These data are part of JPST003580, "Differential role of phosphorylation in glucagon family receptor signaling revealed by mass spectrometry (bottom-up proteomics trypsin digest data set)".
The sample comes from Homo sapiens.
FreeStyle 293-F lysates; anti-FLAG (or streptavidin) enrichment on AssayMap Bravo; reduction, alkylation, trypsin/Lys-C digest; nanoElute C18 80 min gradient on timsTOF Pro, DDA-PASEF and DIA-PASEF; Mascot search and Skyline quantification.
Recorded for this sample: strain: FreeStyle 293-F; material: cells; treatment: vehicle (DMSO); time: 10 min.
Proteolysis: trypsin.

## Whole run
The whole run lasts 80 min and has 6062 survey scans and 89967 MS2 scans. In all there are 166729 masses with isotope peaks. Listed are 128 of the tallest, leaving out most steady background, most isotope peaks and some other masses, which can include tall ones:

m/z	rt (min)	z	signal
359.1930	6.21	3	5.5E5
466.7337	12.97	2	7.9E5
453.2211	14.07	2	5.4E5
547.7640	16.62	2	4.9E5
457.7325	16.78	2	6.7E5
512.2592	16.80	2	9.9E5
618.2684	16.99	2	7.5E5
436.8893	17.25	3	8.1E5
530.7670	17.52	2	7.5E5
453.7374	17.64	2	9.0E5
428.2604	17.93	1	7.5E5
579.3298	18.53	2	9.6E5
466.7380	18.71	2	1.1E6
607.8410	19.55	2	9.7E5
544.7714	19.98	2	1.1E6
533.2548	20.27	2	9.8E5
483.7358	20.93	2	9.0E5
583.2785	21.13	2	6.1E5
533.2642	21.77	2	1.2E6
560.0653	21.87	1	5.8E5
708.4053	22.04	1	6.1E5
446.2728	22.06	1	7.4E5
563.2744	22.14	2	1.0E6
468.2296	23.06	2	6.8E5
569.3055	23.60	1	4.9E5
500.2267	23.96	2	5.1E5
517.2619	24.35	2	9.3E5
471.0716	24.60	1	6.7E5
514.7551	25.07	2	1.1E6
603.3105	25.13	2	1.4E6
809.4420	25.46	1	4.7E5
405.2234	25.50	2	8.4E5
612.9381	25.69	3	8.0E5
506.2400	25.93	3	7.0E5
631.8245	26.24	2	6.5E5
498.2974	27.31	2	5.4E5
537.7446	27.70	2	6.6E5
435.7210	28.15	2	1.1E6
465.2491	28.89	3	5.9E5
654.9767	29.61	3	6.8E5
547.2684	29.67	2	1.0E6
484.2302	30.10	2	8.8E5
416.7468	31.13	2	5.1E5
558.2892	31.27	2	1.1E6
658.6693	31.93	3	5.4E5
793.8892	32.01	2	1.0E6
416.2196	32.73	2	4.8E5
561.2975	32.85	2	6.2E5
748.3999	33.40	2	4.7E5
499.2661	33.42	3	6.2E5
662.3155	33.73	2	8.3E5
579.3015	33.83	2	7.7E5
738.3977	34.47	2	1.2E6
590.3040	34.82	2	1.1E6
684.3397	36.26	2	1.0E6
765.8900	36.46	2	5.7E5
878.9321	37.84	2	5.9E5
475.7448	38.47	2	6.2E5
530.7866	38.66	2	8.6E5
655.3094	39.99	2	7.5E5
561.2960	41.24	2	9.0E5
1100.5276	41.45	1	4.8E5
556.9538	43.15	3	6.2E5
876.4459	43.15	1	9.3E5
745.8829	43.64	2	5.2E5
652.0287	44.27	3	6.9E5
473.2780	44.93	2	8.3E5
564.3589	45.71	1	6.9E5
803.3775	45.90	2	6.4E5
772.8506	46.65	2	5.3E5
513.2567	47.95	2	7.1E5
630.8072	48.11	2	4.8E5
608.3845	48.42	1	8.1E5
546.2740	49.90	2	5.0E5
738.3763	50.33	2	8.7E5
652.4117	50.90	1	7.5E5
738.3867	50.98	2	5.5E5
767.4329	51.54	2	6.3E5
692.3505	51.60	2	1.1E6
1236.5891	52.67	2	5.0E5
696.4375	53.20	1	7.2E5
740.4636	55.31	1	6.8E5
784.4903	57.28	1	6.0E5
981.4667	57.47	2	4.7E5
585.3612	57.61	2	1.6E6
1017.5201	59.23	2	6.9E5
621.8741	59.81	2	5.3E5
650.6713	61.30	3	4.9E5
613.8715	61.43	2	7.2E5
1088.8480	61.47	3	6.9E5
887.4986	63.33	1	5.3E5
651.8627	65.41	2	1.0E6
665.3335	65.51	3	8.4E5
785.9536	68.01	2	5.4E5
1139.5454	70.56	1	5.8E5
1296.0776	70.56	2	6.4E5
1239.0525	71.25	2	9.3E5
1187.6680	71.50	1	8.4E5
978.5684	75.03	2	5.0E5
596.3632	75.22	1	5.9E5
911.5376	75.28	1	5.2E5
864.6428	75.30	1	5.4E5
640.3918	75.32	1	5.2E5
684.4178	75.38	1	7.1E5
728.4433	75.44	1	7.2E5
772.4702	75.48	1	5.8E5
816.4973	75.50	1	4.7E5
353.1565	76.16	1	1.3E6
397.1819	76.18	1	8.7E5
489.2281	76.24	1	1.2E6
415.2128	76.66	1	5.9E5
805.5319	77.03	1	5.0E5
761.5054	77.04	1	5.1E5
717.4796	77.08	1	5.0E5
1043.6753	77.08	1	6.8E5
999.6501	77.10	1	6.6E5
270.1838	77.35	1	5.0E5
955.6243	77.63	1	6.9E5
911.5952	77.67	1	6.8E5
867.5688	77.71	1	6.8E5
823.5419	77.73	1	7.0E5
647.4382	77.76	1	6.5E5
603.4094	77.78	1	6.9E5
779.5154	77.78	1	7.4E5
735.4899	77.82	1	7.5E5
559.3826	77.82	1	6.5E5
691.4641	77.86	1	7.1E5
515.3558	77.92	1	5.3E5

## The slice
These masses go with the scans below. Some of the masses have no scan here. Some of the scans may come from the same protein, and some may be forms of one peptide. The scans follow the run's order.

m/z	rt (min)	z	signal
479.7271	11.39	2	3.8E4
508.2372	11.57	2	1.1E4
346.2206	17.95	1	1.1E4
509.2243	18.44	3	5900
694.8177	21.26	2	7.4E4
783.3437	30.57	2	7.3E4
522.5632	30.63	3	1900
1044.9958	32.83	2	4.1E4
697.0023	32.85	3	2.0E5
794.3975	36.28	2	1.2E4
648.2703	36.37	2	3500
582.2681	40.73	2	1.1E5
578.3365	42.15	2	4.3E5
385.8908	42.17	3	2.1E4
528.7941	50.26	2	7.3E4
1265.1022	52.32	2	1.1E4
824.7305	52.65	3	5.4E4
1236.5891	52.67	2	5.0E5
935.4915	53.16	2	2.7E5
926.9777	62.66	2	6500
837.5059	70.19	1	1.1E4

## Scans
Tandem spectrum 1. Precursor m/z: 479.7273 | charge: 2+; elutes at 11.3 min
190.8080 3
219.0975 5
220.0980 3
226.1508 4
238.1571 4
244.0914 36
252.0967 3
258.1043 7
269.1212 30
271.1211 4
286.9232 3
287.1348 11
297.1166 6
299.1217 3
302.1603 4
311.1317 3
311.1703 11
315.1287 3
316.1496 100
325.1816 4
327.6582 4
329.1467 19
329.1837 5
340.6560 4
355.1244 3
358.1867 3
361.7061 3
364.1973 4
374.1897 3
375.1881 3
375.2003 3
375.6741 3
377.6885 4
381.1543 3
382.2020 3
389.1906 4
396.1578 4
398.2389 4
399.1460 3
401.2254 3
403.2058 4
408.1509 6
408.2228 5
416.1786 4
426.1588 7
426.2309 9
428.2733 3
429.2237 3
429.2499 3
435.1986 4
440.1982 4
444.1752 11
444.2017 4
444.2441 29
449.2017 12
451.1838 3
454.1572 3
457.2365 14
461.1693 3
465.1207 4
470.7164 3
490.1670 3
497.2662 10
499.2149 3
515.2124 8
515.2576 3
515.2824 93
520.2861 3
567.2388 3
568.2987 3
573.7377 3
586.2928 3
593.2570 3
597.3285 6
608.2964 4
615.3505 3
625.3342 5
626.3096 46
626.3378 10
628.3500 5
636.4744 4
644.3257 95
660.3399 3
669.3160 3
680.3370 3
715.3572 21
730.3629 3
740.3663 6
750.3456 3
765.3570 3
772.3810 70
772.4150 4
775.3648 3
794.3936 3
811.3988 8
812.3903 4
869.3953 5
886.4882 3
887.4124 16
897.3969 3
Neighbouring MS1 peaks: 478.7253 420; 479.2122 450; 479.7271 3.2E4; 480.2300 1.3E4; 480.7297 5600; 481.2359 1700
Sequence: ADGAEAKPAE (prob. 99%)
Labelled peaks: y2+ +AE = 219.0975, y3+ +P = 316.1496, y4+ +K = 444.2441, y5+ +A = 515.2824, y6+ +E = 644.3257, y7+ +A = 715.3572, y7++ = 358.1867, y8+ +G = 772.3810, y9+ +D = 887.4124, y9++ = 444.2017, b3+ +ADG = 244.0914, b4+ +A = 315.1287, b5+ +E = 444.1752, b6+ +A = 515.2124, b8+ +KP = 740.3663, b9+ +A = 811.3988, y4-H2O+ = 426.2309, y5-H2O+ = 497.2662, y6-H2O+ = 626.3096, y8-H2O++ = 377.6885, y9-H2O+ = 869.3953, y9-H2O++ = 435.1986, b4-H2O+ = 297.1166, b5-H2O+ = 426.1588, a4+ = 287.1348, a5+ = 416.1786, precursor-H2O++ = 470.7164, internal EAK-H2O = 311.1703, internal GAEA = 329.1467, internal EAK = 329.1837

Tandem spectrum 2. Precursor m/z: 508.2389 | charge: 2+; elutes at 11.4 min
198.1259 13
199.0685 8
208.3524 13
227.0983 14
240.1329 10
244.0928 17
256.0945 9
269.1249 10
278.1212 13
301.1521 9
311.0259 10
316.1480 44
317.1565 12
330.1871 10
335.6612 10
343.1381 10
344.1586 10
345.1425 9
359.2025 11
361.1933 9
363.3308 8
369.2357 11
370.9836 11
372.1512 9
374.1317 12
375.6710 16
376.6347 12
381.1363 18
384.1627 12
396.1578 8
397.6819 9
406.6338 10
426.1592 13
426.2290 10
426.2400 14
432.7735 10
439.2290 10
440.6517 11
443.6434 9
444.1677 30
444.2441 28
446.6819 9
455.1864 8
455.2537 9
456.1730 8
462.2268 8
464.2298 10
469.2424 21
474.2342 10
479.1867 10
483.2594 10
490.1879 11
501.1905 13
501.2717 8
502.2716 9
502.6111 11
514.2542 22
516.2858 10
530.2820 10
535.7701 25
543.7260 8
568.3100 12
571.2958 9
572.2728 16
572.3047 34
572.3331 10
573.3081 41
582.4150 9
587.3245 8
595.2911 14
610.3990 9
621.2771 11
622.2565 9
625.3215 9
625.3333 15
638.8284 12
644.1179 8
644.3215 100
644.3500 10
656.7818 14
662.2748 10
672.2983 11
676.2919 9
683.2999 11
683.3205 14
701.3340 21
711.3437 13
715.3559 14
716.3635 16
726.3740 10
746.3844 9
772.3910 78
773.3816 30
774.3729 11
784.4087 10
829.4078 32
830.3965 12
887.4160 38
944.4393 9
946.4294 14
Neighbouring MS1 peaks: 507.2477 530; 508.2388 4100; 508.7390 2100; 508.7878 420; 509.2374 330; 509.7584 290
Against scan 1, the neutral mass is about 57.02 Da heavier. Shared peaks include scan 1's y3+, y4+, y6+, y7+, y8+ and y9+. Moved by the same mass: that scan's b4+ to 372.1512, b5+ to 501.1905.
Sequence: (+57.02)-ADGAEAKPAE (prob. 70%)
Labelled peaks: y3+ +PAE = 316.1480, y4+ +K = 444.2441, y6+ +EA = 644.3215, y7+ +A = 715.3559, y8+ +G = 772.3910, y9+ +D = 887.4160, b2+ +(+57.02)-AD = 244.0928, b4+ +GA = 372.1512, b5+ +E = 501.1905, y4-H2O+ = 426.2400, b7-NH3+ = 683.2999, a4+ = 344.1586

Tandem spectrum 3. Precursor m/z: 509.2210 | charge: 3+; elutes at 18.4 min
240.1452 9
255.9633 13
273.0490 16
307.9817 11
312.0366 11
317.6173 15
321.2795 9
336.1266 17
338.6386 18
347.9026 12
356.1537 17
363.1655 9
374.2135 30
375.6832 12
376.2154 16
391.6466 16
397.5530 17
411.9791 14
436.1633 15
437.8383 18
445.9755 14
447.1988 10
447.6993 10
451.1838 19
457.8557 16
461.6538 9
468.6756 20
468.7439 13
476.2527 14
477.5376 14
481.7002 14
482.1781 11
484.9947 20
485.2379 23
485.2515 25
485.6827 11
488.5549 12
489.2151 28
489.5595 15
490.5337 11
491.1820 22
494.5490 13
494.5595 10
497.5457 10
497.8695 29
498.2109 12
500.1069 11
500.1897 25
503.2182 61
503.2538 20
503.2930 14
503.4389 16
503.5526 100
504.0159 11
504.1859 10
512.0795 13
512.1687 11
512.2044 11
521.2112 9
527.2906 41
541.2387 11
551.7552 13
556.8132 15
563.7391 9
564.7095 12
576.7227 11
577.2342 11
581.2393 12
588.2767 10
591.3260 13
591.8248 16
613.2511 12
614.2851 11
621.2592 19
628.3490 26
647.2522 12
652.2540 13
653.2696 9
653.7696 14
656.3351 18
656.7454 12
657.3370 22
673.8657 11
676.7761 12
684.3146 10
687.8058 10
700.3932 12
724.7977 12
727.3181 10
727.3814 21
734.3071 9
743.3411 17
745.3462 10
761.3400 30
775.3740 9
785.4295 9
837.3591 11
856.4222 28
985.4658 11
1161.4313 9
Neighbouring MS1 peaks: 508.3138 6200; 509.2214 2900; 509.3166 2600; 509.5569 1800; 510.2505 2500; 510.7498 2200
Sequence: RQLEEAEEEAQR, carrying a calcium ion in place of two protons (+37.947 Da) at an undetermined site (prob. 90%)
Labelled peaks: y3+ +AQR = 374.2135, y4+ +E = 503.2538, y8++ = 500.1897, y9++ +E = 564.7095, y10++ +L = 621.2592, b4+ = 527.2906, b5+ +E = 656.3351, b6+ +A = 727.3814, b7+ +E = 856.4222, b8++ +E(+37.95) = 512.2044, b9++ +E = 576.7227, y4-H2O+ = 485.2515, y8-H2O++ = 491.1820, y11-NH3++ = 676.7761, precursor-H2O+++ = 503.2182, precursor-NH3+++ = 503.5526

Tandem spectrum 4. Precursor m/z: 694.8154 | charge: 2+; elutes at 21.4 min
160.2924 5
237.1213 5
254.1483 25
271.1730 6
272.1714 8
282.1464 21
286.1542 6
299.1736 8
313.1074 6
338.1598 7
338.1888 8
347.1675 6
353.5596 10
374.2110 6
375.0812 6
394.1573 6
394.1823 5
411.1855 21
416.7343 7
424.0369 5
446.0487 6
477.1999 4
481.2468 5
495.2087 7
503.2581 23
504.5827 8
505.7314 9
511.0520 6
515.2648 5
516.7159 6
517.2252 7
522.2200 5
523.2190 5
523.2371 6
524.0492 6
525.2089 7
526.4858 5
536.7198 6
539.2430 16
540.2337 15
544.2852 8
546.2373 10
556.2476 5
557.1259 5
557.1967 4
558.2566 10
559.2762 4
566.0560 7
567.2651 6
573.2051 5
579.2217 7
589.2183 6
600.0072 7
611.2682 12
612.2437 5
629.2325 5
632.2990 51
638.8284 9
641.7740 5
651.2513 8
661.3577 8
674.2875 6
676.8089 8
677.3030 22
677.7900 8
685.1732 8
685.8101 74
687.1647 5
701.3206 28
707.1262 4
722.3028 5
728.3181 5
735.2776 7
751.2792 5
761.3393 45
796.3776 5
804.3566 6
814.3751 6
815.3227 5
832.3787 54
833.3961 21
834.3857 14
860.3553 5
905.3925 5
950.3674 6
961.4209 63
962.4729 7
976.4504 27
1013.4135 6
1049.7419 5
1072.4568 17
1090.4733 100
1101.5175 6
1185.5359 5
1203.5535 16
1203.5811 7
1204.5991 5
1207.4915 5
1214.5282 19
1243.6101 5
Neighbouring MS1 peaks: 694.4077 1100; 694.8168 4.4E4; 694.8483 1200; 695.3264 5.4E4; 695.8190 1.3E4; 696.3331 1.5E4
Sequence: (+57.02)-QLEEAEEEAQR (prob. 50%)
Labelled peaks: y3+ +AQR = 374.2110, y4+ +E = 503.2581, y5+ +E = 632.2990, y6+ +E = 761.3393, y7+ +A = 832.3787, y8+ +E = 961.4209, y9+ +E = 1090.4733, y10+ +L = 1203.5535, b2+ +(+57.02)-QL = 299.1736, b10+ = 1214.5282, y2-NH3+ = 286.1542, y7-H2O+ = 814.3751, y9-H2O+ = 1072.4568, y10-H2O+ = 1185.5359, b2-NH3+ = 282.1464, b3-NH3+ = 411.1855, b4-H2O+ = 539.2430, b4-NH3+ = 540.2337, b5-NH3+ = 611.2682, a2+ = 271.1730, precursor-H2O++ = 685.8101

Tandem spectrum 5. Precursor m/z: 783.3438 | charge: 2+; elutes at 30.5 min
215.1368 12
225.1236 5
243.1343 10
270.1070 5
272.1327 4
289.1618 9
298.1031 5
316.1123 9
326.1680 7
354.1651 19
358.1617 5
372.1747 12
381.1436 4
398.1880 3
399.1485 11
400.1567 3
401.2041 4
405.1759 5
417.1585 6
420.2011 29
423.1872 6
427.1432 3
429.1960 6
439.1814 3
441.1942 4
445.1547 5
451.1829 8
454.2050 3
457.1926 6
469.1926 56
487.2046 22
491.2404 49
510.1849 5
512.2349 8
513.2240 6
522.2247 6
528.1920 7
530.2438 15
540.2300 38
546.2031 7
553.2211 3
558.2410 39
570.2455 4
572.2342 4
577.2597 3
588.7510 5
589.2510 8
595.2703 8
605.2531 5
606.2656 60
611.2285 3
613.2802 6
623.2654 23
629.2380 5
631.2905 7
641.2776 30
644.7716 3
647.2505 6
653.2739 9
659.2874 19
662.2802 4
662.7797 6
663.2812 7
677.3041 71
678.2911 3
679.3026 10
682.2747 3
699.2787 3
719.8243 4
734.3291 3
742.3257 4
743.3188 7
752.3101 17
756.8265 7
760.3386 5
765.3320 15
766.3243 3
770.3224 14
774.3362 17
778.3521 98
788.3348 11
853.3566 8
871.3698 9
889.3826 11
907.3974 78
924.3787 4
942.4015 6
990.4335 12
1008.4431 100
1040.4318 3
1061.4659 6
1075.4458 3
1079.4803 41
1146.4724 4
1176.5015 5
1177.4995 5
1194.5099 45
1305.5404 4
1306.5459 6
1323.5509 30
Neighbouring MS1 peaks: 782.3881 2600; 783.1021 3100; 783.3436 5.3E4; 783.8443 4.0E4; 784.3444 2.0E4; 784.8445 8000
Sequence: ELEDATETADAMNR (prob. 99%)
Labelled peaks: y2+ +NR = 289.1618, y3+ +M = 420.2011, y4+ +A = 491.2404, y5+ +D = 606.2656, y6+ +A = 677.3041, y7+ +T = 778.3521, y8+ +E = 907.3974, y8++ = 454.2050, y9+ +T = 1008.4431, y10+ +A = 1079.4803, y11+ +D = 1194.5099, y12+ +E = 1323.5509, y12++ = 662.2802, b2+ +EL = 243.1343, b3+ +E = 372.1747, b4+ +D = 487.2046, b5+ +A = 558.2410, b6+ +T = 659.2874, b7+ +E = 788.3348, b8+ +T = 889.3826, b10+ +AD = 1075.4458, b11+ +A = 1146.4724, y2-NH3+ = 272.1327, y7-H2O+ = 760.3386, y9-H2O+ = 990.4335, y10-H2O+ = 1061.4659, y11-H2O+ = 1176.5015, y11-H2O++ = 588.7510, y12-H2O+ = 1305.5404, y12-H2O++ = 653.2739, b2-H2O+ = 225.1236, b3-H2O+ = 354.1651, b4-H2O+ = 469.1926, b5-H2O+ = 540.2300, b6-H2O+ = 641.2776, b7-H2O+ = 770.3224, b8-H2O+ = 871.3698, b9-H2O+ = 942.4015, a2+ = 215.1368, a5+ = 530.2438, a6+ = 631.2905, precursor-H2O++ = 774.3362, internal EDA-H2O = 298.1031, internal EDA = 316.1123, internal LED = 358.1617, internal LEDA = 429.1960, y12++ M+1 = 662.7797, y12++ M+2 = 663.2812, y11-H2O+ M+1 = 1177.4995, y12-H2O+ M+1 = 1306.5459

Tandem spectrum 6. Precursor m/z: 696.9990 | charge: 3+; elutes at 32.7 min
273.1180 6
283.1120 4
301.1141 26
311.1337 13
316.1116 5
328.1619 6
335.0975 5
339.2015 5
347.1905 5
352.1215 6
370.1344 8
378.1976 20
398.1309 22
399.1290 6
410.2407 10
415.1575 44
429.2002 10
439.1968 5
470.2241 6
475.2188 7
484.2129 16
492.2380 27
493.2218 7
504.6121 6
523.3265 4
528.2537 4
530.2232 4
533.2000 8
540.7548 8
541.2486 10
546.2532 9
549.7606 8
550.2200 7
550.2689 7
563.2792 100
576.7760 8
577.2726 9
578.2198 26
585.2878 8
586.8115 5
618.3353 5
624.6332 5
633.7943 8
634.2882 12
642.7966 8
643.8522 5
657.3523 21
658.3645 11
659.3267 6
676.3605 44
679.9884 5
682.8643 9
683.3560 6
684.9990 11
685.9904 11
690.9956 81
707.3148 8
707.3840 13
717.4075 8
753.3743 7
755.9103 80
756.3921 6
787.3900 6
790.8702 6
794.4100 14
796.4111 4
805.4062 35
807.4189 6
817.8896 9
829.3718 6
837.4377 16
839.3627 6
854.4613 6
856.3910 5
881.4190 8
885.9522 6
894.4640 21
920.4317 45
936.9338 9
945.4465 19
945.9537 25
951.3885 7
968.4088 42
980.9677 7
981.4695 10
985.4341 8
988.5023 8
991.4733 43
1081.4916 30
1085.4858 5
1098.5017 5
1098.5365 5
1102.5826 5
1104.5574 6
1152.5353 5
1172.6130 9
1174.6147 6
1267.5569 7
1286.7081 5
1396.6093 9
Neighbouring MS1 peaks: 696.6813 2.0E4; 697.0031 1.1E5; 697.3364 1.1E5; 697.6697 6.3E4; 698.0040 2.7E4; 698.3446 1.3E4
Sequence: QAQQERDELADEIANSSGK (prob. 99%)
Labelled peaks: y4+ = 378.1976, y5+ +N = 492.2380, y6+ +A = 563.2792, y7+ +I = 676.3605, y8+ +E = 805.4062, y9+ +D = 920.4317, y10+ +A = 991.4733, y11+ +L = 1104.5574, y16++ = 881.4190, y17++ +Q = 945.4465, y18++ +A = 980.9677, b3+ +QAQ = 328.1619, b7+ = 856.3910, b8+ +E = 985.4341, b8++ = 493.2218, b9+ +L = 1098.5017, b9++ = 549.7606, b10++ +A = 585.2878, b11++ +D = 642.7966, b12++ +E = 707.3148, y5-NH3+ = 475.2188, y6-NH3+ = 546.2532, y7-NH3+ = 659.3267, y8-H2O+ = 787.3900, y17-NH3++ = 936.9338, b3-NH3+ = 311.1337, b4-NH3+ = 439.1968, b7-NH3+ = 839.3627, b8-NH3+ = 968.4088, b8-H2O++ = 484.2129, b9-NH3+ = 1081.4916, b9-H2O++ = 540.7548, b9-NH3++ = 541.2486, b10-NH3+ = 1152.5353, b10-NH3++ = 576.7760, b11-NH3+ = 1267.5569, b11-H2O++ = 633.7943, b11-NH3++ = 634.2882, b12-NH3+ = 1396.6093, b14-NH3++ = 790.8702, precursor-H2O+++ = 690.9956, internal ANS = 273.1180, internal ADE = 316.1116, internal DELA = 429.2002, internal ERDE = 530.2232, b10-NH3++ M+1 = 577.2726, y17++ M+1 = 945.9537, y18++ M+1 = 981.4695

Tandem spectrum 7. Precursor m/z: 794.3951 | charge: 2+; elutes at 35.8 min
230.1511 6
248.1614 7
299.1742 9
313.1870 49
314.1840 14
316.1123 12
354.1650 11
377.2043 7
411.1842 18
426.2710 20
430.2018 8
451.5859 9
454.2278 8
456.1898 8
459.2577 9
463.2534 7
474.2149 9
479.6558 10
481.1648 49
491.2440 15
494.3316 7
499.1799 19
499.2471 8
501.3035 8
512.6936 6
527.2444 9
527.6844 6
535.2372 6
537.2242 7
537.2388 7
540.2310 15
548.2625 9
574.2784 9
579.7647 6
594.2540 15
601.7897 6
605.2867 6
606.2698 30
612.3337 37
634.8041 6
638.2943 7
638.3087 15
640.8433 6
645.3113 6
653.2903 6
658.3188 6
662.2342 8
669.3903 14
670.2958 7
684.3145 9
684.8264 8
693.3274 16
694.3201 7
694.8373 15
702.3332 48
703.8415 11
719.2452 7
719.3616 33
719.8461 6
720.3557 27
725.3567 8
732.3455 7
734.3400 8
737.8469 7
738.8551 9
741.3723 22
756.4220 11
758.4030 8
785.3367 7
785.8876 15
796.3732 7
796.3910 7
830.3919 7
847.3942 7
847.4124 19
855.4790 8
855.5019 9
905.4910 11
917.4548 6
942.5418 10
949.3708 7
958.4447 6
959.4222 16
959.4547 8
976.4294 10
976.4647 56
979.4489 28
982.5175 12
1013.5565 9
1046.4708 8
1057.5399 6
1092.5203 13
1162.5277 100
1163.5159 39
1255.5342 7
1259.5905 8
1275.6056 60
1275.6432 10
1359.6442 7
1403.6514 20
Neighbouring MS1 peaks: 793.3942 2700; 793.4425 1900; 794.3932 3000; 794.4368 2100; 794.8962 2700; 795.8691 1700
Sequence: IAQLE(+57.02)EQLDNETK (prob. 90%)
Labelled peaks: y2+ +TK = 248.1614, y3+ +E = 377.2043, y4+ +N = 491.2440, y5+ +D = 606.2698, y6+ +L = 719.3616, y7+ +Q = 847.4124, y8+ +E = 976.4647, y9+ +E(+57.02) = 1162.5277, y10+ +L = 1275.6056, y10++ = 638.3087, y11+ +Q = 1403.6514, y11++ = 702.3332, y12++ +A = 737.8469, b3+ +IAQ = 313.1870, b4+ +L = 426.2710, b5+ +E(+57.02) = 612.3337, b6+ +E = 741.3723, b8+ +QL = 982.5175, y2-H2O+ = 230.1511, y4-NH3+ = 474.2149, y7-NH3+ = 830.3919, y8-H2O+ = 958.4447, y8-NH3+ = 959.4222, y11-H2O++ = 693.3274, precursor-NH3++ = 785.8876, internal E(+57.02)E = 316.1123, internal AQLE(+57.02) = 499.2471, y8-H2O+ M+1 = 959.4547

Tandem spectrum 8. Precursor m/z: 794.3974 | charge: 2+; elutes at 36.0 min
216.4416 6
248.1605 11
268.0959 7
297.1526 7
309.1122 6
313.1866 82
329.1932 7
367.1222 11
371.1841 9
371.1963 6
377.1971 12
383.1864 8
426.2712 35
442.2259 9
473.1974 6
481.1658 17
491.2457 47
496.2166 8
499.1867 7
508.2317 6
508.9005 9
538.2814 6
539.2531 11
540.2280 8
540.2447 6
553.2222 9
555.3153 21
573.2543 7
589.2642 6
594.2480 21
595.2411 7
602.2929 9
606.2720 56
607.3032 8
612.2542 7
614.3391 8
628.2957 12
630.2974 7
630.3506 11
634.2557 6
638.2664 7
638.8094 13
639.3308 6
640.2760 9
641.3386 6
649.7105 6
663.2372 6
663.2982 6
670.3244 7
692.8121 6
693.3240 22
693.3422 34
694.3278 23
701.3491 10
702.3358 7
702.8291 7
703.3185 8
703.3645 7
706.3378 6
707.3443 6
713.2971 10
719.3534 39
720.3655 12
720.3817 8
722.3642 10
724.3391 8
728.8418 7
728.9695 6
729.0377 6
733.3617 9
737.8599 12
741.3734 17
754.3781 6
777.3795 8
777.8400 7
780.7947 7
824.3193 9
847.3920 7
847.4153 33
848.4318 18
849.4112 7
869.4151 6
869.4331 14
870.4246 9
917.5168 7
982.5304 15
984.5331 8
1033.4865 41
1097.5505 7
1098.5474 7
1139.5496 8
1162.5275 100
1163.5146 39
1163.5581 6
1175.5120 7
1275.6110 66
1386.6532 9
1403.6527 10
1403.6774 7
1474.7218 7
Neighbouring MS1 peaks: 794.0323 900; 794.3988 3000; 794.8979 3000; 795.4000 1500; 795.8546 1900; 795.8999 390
Same precursor as scan 7 and at about the same time. A modification may sit on another residue here, which would move the fragments between the two sites. The peaks in common include that scan's y5+, y6+, y7+, y9+, y10+, y11+, y11++ and y12++.
Sequence: IAQLEE(+57.02)QLDNETK (prob. 90%)
Labelled peaks: y2+ +TK = 248.1605, y3+ +E = 377.1971, y4+ +N = 491.2457, y5+ +D = 606.2720, y6+ +L = 719.3534, y7+ +Q = 847.4153, y8+ +E(+57.02) = 1033.4865, y9+ +E = 1162.5275, y10+ +L = 1275.6110, y11+ +Q = 1403.6527, y11++ = 702.3358, y12+ +A = 1474.7218, y12++ = 737.8599, b3+ +IAQ = 313.1866, b4+ +L = 426.2712, b5+ +E = 555.3153, b6+ +E(+57.02) = 741.3734, b7+ +Q = 869.4331, b8+ +L = 982.5304, b9+ +D = 1097.5505, y6-H2O+ = 701.3491, y8-H2O++ = 508.2317, y9-NH3++ = 573.2543, y11-NH3+ = 1386.6532, y11-H2O++ = 693.3240, y12-H2O++ = 728.8418, b5-NH3+ = 538.2814, b6-NH3+ = 724.3391, b9+ M+1 = 1098.5474

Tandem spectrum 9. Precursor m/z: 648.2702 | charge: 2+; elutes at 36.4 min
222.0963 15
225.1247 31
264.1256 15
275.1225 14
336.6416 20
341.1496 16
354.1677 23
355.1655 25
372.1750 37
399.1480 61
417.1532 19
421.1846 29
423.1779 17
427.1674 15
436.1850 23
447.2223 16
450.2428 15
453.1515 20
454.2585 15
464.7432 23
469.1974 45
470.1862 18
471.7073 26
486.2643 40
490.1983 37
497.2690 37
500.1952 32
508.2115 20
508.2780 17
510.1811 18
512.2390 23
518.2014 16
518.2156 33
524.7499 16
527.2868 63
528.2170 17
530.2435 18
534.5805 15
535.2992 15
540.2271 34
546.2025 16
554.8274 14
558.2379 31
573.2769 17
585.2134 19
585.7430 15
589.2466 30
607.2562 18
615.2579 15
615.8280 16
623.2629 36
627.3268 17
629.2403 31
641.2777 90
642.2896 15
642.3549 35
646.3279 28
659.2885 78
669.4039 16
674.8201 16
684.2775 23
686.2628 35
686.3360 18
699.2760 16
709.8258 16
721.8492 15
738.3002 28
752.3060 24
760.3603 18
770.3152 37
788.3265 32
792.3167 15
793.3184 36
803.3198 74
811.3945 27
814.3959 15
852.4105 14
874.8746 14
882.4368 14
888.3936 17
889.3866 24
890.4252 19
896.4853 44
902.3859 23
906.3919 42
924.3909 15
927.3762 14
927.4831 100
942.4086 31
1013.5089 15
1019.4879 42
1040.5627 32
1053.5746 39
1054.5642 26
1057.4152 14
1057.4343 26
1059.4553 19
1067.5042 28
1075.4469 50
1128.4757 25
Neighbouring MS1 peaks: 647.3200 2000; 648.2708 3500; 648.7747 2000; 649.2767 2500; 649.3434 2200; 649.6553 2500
Compared with scan 5, this peptide measures about 270.15 Da lighter. Shared peaks include that scan's b3+, b5+, b6+, b7+, b8+ and b10+. Moved by the same mass: that scan's y7+ to 508.2115 (y5+ here), y9+ to 738.3002 (y7+ here).
Sequence: ELEDATETADAM (prob. 99%)
Labelled peaks: y5+ = 508.2115, y7+ +TE = 738.3002, b3+ +ELE = 372.1750, b5+ +DA = 558.2379, b6+ +T = 659.2885, b7+ +E = 788.3265, b8+ +T = 889.3866, b10+ +AD = 1075.4469, y5-H2O+ = 490.1983, b2-H2O+ = 225.1247, b3-H2O+ = 354.1677, b4-H2O+ = 469.1974, b5-H2O+ = 540.2271, b6-H2O+ = 641.2777, b7-H2O+ = 770.3152, b9-H2O+ = 942.4086, b10-H2O+ = 1057.4343, b11-H2O+ = 1128.4757, a5+ = 530.2435

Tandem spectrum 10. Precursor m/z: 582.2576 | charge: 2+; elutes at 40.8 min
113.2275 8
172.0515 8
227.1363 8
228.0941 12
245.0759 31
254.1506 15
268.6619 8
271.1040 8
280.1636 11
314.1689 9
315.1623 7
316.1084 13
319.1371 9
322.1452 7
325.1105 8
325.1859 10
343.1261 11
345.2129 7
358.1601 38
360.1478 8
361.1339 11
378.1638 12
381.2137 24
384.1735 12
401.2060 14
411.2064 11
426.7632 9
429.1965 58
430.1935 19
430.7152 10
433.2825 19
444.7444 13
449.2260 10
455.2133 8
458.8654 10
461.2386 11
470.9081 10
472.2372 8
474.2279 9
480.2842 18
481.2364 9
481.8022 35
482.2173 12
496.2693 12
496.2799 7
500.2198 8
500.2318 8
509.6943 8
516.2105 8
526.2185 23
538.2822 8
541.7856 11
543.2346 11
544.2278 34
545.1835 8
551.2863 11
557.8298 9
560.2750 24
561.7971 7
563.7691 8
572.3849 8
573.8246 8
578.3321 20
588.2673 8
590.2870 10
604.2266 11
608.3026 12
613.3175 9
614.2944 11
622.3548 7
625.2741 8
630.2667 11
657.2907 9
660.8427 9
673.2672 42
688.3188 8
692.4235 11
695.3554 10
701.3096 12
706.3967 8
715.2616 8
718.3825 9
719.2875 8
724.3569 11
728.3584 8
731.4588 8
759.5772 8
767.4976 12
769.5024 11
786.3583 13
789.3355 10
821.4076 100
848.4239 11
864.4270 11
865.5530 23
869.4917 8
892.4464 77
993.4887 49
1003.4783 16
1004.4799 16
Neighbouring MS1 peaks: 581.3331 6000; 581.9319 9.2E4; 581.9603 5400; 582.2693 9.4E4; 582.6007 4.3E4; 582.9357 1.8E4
Sequence: DELADEIANSS (prob. 99%)
Labelled peaks: y4+ = 378.1638, b2+ +DE = 245.0759, b3+ +L = 358.1601, b4+ +A = 429.1965, b5+ +D = 544.2278, b6+ +E = 673.2672, b7+ +I = 786.3583, y4-H2O+ = 360.1478, y4-NH3+ = 361.1339, y5-NH3+ = 474.2279, y8-NH3+ = 789.3355, b5-H2O+ = 526.2185, a4+ = 401.2060, internal ELA = 314.1689

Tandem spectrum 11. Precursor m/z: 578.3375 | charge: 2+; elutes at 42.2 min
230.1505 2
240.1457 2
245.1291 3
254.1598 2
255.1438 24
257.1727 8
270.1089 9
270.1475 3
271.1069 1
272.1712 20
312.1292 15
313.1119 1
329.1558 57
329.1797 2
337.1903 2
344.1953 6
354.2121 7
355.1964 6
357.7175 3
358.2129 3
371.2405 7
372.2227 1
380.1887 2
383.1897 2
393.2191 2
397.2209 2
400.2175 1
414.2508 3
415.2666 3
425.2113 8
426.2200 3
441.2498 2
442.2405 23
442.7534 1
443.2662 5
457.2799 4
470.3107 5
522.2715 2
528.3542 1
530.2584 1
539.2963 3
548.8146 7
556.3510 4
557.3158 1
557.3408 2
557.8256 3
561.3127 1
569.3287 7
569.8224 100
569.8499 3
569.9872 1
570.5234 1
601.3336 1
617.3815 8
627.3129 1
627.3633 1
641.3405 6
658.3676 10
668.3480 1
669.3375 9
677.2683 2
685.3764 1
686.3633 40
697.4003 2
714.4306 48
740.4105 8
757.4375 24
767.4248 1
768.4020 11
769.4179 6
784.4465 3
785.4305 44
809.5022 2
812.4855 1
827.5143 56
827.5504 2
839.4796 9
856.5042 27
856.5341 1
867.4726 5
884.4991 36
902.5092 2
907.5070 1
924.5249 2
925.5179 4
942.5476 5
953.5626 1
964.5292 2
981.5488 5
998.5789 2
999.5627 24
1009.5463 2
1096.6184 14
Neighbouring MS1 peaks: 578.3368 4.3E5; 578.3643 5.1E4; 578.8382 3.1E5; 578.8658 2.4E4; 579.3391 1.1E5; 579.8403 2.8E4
Sequence: RGDLPFVVPR (prob. 99%)
Labelled peaks: y2+ +PR = 272.1712, y3+ +V = 371.2405, y4+ +V = 470.3107, y5+ +F = 617.3815, y6+ +P = 714.4306, y6++ = 357.7175, y7+ +L = 827.5143, y8+ +D = 942.5476, y9+ +G = 999.5627, b3+ +RGD = 329.1558, b4+ +L = 442.2405, b5+ +P = 539.2963, b5++ = 270.1475, b6+ +F = 686.3633, b7+ +V = 785.4305, b7++ = 393.2191, b8+ +V = 884.4991, b8++ = 442.7534, b9+ +P = 981.5488, y2-H2O+ = 254.1598, y2-NH3+ = 255.1438, y3-NH3+ = 354.2121, y6-NH3+ = 697.4003, y8-H2O+ = 924.5249, y8-NH3+ = 925.5179, b3-NH3+ = 312.1292, b4-NH3+ = 425.2113, b5-NH3+ = 522.2715, b6-H2O+ = 668.3480, b6-NH3+ = 669.3375, b7-H2O+ = 767.4248, b7-NH3+ = 768.4020, b8-NH3+ = 867.4726, b9-NH3+ = 964.5292, a6+ = 658.3676, a7+ = 757.4375, a8+ = 856.5042, a9+ = 953.5626, precursor-H2O++ = 569.3287, precursor-NH3++ = 569.8224, internal PF = 245.1291, internal PFV = 344.1953, internal LPF = 358.2129, internal GDLP = 383.1897, internal PFVV = 443.2662, internal LPFV = 457.2799

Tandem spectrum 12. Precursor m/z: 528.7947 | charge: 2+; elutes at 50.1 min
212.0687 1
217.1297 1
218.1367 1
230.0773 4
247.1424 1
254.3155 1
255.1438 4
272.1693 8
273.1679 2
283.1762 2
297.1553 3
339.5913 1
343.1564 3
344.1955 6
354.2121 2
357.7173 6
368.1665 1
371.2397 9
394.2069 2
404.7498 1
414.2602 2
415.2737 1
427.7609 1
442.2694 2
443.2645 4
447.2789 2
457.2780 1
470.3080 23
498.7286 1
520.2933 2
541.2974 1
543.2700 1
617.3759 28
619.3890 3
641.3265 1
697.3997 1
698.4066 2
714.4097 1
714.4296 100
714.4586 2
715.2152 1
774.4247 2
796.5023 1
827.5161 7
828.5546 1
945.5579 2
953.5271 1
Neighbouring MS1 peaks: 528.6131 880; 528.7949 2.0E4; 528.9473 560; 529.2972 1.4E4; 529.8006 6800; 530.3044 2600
Relative to scan 11, the neutral mass is about 99.09 Da lighter. Recurring here: that scan's y2+, y3+, y4+, y5+, y6+, y6++ and y7+. Moved by the same mass: scan 11's b3+ to 230.0773 (b2+ here), b4+ to 343.1564 (b3+ here).
Sequence: (+57.02)-GDLPFVVPR (prob. 70%)
Labelled peaks: y2+ +PR = 272.1693, y3+ +V = 371.2397, y4+ +V = 470.3080, y5+ +F = 617.3759, y6+ +P = 714.4296, y6++ = 357.7173, y7+ +L = 827.5161, y7++ = 414.2602, b2+ +(+57.02)-GD = 230.0773, b3+ +L = 343.1564, y2-NH3+ = 255.1438, y3-NH3+ = 354.2121, y6-NH3+ = 697.3997, b2-H2O+ = 212.0687, internal FV = 247.1424, internal PFV = 344.1955, internal PFVV = 443.2645, internal LPFV = 457.2780

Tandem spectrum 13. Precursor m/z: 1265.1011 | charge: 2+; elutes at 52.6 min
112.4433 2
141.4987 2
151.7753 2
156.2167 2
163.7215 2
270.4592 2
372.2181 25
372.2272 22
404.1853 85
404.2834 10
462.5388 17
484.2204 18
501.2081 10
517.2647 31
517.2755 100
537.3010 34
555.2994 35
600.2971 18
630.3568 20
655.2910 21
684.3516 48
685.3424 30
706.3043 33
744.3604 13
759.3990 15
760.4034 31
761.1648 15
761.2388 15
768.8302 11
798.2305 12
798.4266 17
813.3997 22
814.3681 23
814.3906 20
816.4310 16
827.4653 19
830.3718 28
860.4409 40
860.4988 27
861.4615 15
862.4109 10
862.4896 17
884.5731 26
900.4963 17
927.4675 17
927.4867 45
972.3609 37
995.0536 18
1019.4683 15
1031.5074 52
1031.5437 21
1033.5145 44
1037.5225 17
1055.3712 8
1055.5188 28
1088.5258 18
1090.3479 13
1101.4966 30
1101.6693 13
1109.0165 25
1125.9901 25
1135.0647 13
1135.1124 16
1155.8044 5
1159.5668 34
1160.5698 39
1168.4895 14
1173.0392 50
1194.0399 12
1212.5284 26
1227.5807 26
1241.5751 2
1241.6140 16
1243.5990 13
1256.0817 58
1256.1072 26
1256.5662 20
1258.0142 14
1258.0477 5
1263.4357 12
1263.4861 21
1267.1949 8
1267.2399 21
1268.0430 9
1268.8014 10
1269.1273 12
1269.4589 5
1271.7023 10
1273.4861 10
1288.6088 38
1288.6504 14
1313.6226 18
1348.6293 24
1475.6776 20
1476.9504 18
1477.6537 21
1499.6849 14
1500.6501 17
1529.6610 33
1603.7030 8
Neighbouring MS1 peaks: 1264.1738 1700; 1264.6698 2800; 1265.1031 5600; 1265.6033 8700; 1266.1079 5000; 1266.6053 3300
Sequence: IAQLEEELEE(+57.02)EQGNTELINDR (prob. 65%) / IAQLEEELE(+57.02)EEQGNTELINDR (prob. 5%)
Same sequence; the site is what is uncertain.
Labelled peaks for the first candidate: y3+ +NDR = 404.1853, y4+ +I = 517.2755, y5+ +L = 630.3568, y6+ +E = 759.3990, y7+ +T = 860.4409, y9+ +GN = 1031.5074, y10+ +Q = 1159.5668, y11+ +E = 1288.6088, y13+ +EE(+57.02) = 1603.7030, y18++ = 1109.0165, y19++ +Q = 1173.0392, b6+ = 684.3516, b7+ +E = 813.3997, b9+ +LE = 1055.5188, b10+ +E(+57.02) = 1241.5751, b5-H2O+ = 537.3010, b9-H2O+ = 1037.5225, precursor-H2O++ = 1256.1072, precursor-NH3++ = 1256.5662, y10+ M+1 = 1160.5698

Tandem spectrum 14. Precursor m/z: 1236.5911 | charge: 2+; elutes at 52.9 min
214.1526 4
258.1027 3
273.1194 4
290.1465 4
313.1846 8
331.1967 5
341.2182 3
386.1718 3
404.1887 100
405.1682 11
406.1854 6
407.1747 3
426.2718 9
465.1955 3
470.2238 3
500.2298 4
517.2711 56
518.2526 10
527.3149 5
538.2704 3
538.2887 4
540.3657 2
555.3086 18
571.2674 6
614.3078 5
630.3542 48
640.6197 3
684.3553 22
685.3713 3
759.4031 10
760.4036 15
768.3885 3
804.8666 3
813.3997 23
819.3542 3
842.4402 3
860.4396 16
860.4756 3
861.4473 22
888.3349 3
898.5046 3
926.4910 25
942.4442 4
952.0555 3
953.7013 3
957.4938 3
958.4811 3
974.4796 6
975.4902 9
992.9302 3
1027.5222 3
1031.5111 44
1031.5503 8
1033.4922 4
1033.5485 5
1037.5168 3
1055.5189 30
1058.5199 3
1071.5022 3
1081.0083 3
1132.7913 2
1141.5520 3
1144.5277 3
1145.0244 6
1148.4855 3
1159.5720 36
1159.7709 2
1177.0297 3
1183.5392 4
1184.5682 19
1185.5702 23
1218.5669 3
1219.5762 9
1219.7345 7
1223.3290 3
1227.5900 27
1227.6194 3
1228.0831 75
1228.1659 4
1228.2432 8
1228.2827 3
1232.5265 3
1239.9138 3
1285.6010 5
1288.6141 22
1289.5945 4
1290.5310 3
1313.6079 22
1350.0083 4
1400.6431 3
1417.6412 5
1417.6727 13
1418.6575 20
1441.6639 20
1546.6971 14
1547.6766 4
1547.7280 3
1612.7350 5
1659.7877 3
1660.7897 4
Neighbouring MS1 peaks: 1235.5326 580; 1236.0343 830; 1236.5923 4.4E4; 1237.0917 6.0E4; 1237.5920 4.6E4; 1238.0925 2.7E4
Sequence: IAQLEEELEEEQGNTELINDR (prob. 99%)
Labelled peaks: y2+ +DR = 290.1465, y3+ +N = 404.1887, y4+ +I = 517.2711, y5+ +L = 630.3542, y6+ +E = 759.4031, y7+ +T = 860.4396, y8+ +N = 974.4796, y9+ +G = 1031.5111, y10+ +Q = 1159.5720, y11+ +E = 1288.6141, y12+ +E = 1417.6412, y13+ +E = 1546.6971, y14+ +L = 1659.7877, y19++ = 1144.5277, b3+ +IAQ = 313.1846, b4+ +L = 426.2718, b5+ +E = 555.3086, b6+ +E = 684.3553, b7+ +E = 813.3997, b8+ +L = 926.4910, b9+ +E = 1055.5189, b10+ +E = 1184.5682, b11+ +E = 1313.6079, b12+ +Q = 1441.6639, b14+ +GN = 1612.7350, y2-NH3+ = 273.1194, y3-H2O+ = 386.1718, y7-H2O+ = 842.4402, y10-H2O+ = 1141.5520, y12-NH3+ = 1400.6431, y18-H2O++ = 1071.5022, b5-NH3+ = 538.2887, b9-H2O+ = 1037.5168, a5+ = 527.3149, precursor-H2O++ = 1227.5900, precursor-NH3++ = 1228.0831, internal LIN = 341.2182, y19++ M+1 = 1145.0244, b10+ M+1 = 1185.5702, y14+ M+1 = 1660.7897

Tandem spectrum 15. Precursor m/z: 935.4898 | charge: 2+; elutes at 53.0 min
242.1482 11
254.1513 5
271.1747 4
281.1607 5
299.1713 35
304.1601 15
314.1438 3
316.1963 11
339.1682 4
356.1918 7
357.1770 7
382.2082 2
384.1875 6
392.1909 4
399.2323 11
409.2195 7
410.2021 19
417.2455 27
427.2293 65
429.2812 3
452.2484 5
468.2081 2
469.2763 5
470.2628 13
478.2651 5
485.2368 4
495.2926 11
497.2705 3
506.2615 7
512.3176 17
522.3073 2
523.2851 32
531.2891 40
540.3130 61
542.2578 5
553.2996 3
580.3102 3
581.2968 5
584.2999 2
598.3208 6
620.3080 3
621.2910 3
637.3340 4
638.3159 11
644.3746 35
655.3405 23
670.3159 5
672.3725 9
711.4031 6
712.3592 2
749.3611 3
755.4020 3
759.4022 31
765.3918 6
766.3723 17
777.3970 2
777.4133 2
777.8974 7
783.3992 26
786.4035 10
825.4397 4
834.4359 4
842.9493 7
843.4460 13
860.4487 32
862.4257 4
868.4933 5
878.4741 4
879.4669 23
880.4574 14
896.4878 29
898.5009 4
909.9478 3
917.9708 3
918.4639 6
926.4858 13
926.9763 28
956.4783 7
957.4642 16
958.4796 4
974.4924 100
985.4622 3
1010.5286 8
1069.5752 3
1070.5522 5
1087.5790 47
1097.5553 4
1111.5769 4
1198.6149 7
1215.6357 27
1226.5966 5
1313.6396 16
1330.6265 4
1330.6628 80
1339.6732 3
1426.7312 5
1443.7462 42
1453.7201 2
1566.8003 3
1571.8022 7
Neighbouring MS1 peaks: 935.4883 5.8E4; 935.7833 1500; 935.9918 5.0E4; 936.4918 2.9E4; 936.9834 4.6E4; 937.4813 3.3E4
Sequence: ANLQIDQINTDLNLER (prob. 99%)
Labelled peaks: y2+ +ER = 304.1601, y3+ +L = 417.2455, y4+ +N = 531.2891, y5+ +L = 644.3746, y6+ +D = 759.4022, y7+ +T = 860.4487, y8+ +N = 974.4924, y9+ +I = 1087.5790, y10+ +Q = 1215.6357, y11+ +D = 1330.6628, y12+ +I = 1443.7462, y13+ +Q = 1571.8022, y13++ = 786.4035, y14++ +L = 842.9493, b3+ +ANL = 299.1713, b4+ +Q = 427.2293, b5+ +I = 540.3130, b6+ +D = 655.3405, b7+ +Q = 783.3992, b8+ +I = 896.4878, b9+ +N = 1010.5286, b10+ +T = 1111.5769, b11+ +D = 1226.5966, b12+ +L = 1339.6732, b13+ +N = 1453.7201, b14+ +L = 1566.8003, y3-H2O+ = 399.2323, y8-H2O+ = 956.4783, y8-NH3+ = 957.4642, y9-H2O+ = 1069.5752, y9-NH3+ = 1070.5522, y10-NH3+ = 1198.6149, y11-NH3+ = 1313.6396, y12-NH3+ = 1426.7312, y13-H2O++ = 777.3970, y13-NH3++ = 777.8974, y14-NH3++ = 834.4359, b3-H2O+ = 281.1607, b4-H2O+ = 409.2195, b4-NH3+ = 410.2021, b5-H2O+ = 522.3073, b5-NH3+ = 523.2851, b6-H2O+ = 637.3340, b6-NH3+ = 638.3159, b7-H2O+ = 765.3918, b7-NH3+ = 766.3723, b8-H2O+ = 878.4741, b8-NH3+ = 879.4669, a3+ = 271.1747, a5+ = 512.3176, a7+ = 755.4020, a8+ = 868.4933, precursor-H2O++ = 926.4858, precursor-NH3++ = 926.9763, internal LQ = 242.1482, internal NLQ = 356.1918, internal QID = 357.1770, internal NLQI = 469.2763, internal LQID = 470.2628, internal QIDQ = 485.2368, y14++ M+1 = 843.4460

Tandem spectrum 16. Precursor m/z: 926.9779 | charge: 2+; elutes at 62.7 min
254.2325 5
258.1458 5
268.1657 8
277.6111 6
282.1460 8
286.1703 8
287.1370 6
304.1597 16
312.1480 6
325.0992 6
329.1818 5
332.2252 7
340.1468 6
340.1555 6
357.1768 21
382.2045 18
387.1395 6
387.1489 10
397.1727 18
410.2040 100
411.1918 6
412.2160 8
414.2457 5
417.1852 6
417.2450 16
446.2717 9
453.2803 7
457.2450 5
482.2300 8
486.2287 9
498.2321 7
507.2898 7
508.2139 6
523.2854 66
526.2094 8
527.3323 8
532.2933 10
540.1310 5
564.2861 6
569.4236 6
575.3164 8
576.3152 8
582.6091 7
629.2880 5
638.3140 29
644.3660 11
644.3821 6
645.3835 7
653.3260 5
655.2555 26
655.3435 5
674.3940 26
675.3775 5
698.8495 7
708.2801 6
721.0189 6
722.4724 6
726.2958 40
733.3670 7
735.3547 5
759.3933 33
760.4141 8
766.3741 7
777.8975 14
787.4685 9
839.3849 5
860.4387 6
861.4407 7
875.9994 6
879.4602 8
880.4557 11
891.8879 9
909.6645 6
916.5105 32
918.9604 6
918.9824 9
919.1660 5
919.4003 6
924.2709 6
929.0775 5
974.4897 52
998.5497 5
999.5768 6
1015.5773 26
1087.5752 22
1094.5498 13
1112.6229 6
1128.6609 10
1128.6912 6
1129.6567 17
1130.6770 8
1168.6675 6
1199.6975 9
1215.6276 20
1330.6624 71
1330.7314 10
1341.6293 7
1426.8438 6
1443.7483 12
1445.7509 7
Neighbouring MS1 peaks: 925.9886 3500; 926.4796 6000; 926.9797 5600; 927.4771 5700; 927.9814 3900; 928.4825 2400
Compared with scan 15, the neutral mass is about 17.02 Da lighter. The peaks in common include scan 15's y5+, y6+, y7+, y8+, y9+, y10+, y11+ and y12+. Shifted by that mass: that scan's b3+ to 282.1460, b4+ to 410.2040, b5+ to 523.2854, b6+ to 638.3140, b7+ to 766.3741.
Sequence: AN(-17.03)LQIDQINTDLNLER (prob. 70%)
Labelled peaks: y2+ +ER = 304.1597, y3+ +L = 417.2450, y5+ +LN = 644.3660, y6+ +D = 759.3933, y7+ +T = 860.4387, y8+ +N = 974.4897, y9+ +I = 1087.5752, y10+ +Q = 1215.6276, y11+ +D = 1330.6624, y12+ +I = 1443.7483, b3+ +AN(-17.03)L = 282.1460, b4+ +Q = 410.2040, b5+ +I = 523.2854, b6+ +D = 638.3140, b7+ +Q = 766.3741, b8+ +I = 879.4602, b10+ +NT = 1094.5498, y2-NH3+ = 287.1370, y13-NH3++ = 777.8975, b8-H2O+ = 861.4407, internal INT = 329.1818, internal QID = 357.1768

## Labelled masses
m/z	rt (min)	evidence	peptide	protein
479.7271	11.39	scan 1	ADGAEAKPAE	MYH9
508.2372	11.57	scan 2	(+57.02)-ADGAEAKPAE (uncertain)	MYH9, if the peptide is right
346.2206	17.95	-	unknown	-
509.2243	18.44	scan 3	RQLEEAEEEAQR with a calcium ion in place of two protons (+37.947 Da); the site is not settled	MYH9
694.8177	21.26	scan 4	(+57.02)-QLEEAEEEAQR (only a guess)	MYH9, if the peptide is right
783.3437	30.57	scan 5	ELEDATETADAMNR	MYH9
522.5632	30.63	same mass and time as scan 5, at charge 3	ELEDATETADAMNR	MYH9
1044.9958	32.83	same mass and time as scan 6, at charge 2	QAQQERDELADEIANSSGK	MYH9
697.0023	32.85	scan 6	QAQQERDELADEIANSSGK	MYH9
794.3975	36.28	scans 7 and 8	IAQLE(+57.02)EQLDNETK	MYH9
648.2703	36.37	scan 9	ELEDATETADAM	MYH9
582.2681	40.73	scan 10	DELADEIANSS	MYH9
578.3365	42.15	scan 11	RGDLPFVVPR	MYH9
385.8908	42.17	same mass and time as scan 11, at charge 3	RGDLPFVVPR	MYH9
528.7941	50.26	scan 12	(+57.02)-GDLPFVVPR (uncertain)	MYH9, if the peptide is right
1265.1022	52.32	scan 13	IAQLEEELEE(+57.02)EQGNTELINDR (uncertain)	MYH9, if the peptide is right
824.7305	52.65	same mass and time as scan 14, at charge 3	IAQLEEELEEEQGNTELINDR	MYH9
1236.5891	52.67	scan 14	IAQLEEELEEEQGNTELINDR	MYH9
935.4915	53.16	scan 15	ANLQIDQINTDLNLER	MYH9
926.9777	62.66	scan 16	AN(-17.03)LQIDQINTDLNLER (uncertain)	MYH9, if the peptide is right
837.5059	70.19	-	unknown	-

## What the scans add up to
- Scans 1, 3, 5, 6, 7, 8, 9, 10, 11, 14 and 15: 10 peptides of Myosin-9 (MYH9, P35579). These scans cover residues 1698-1716, 1731-1751, 1755-1770, 1816-1828, 1877-1888, 1899-1912, 1923-1932 and 1951-1960 of its 1960 residues. Scans 2, 4, 12, 13 and 16 may belong here too.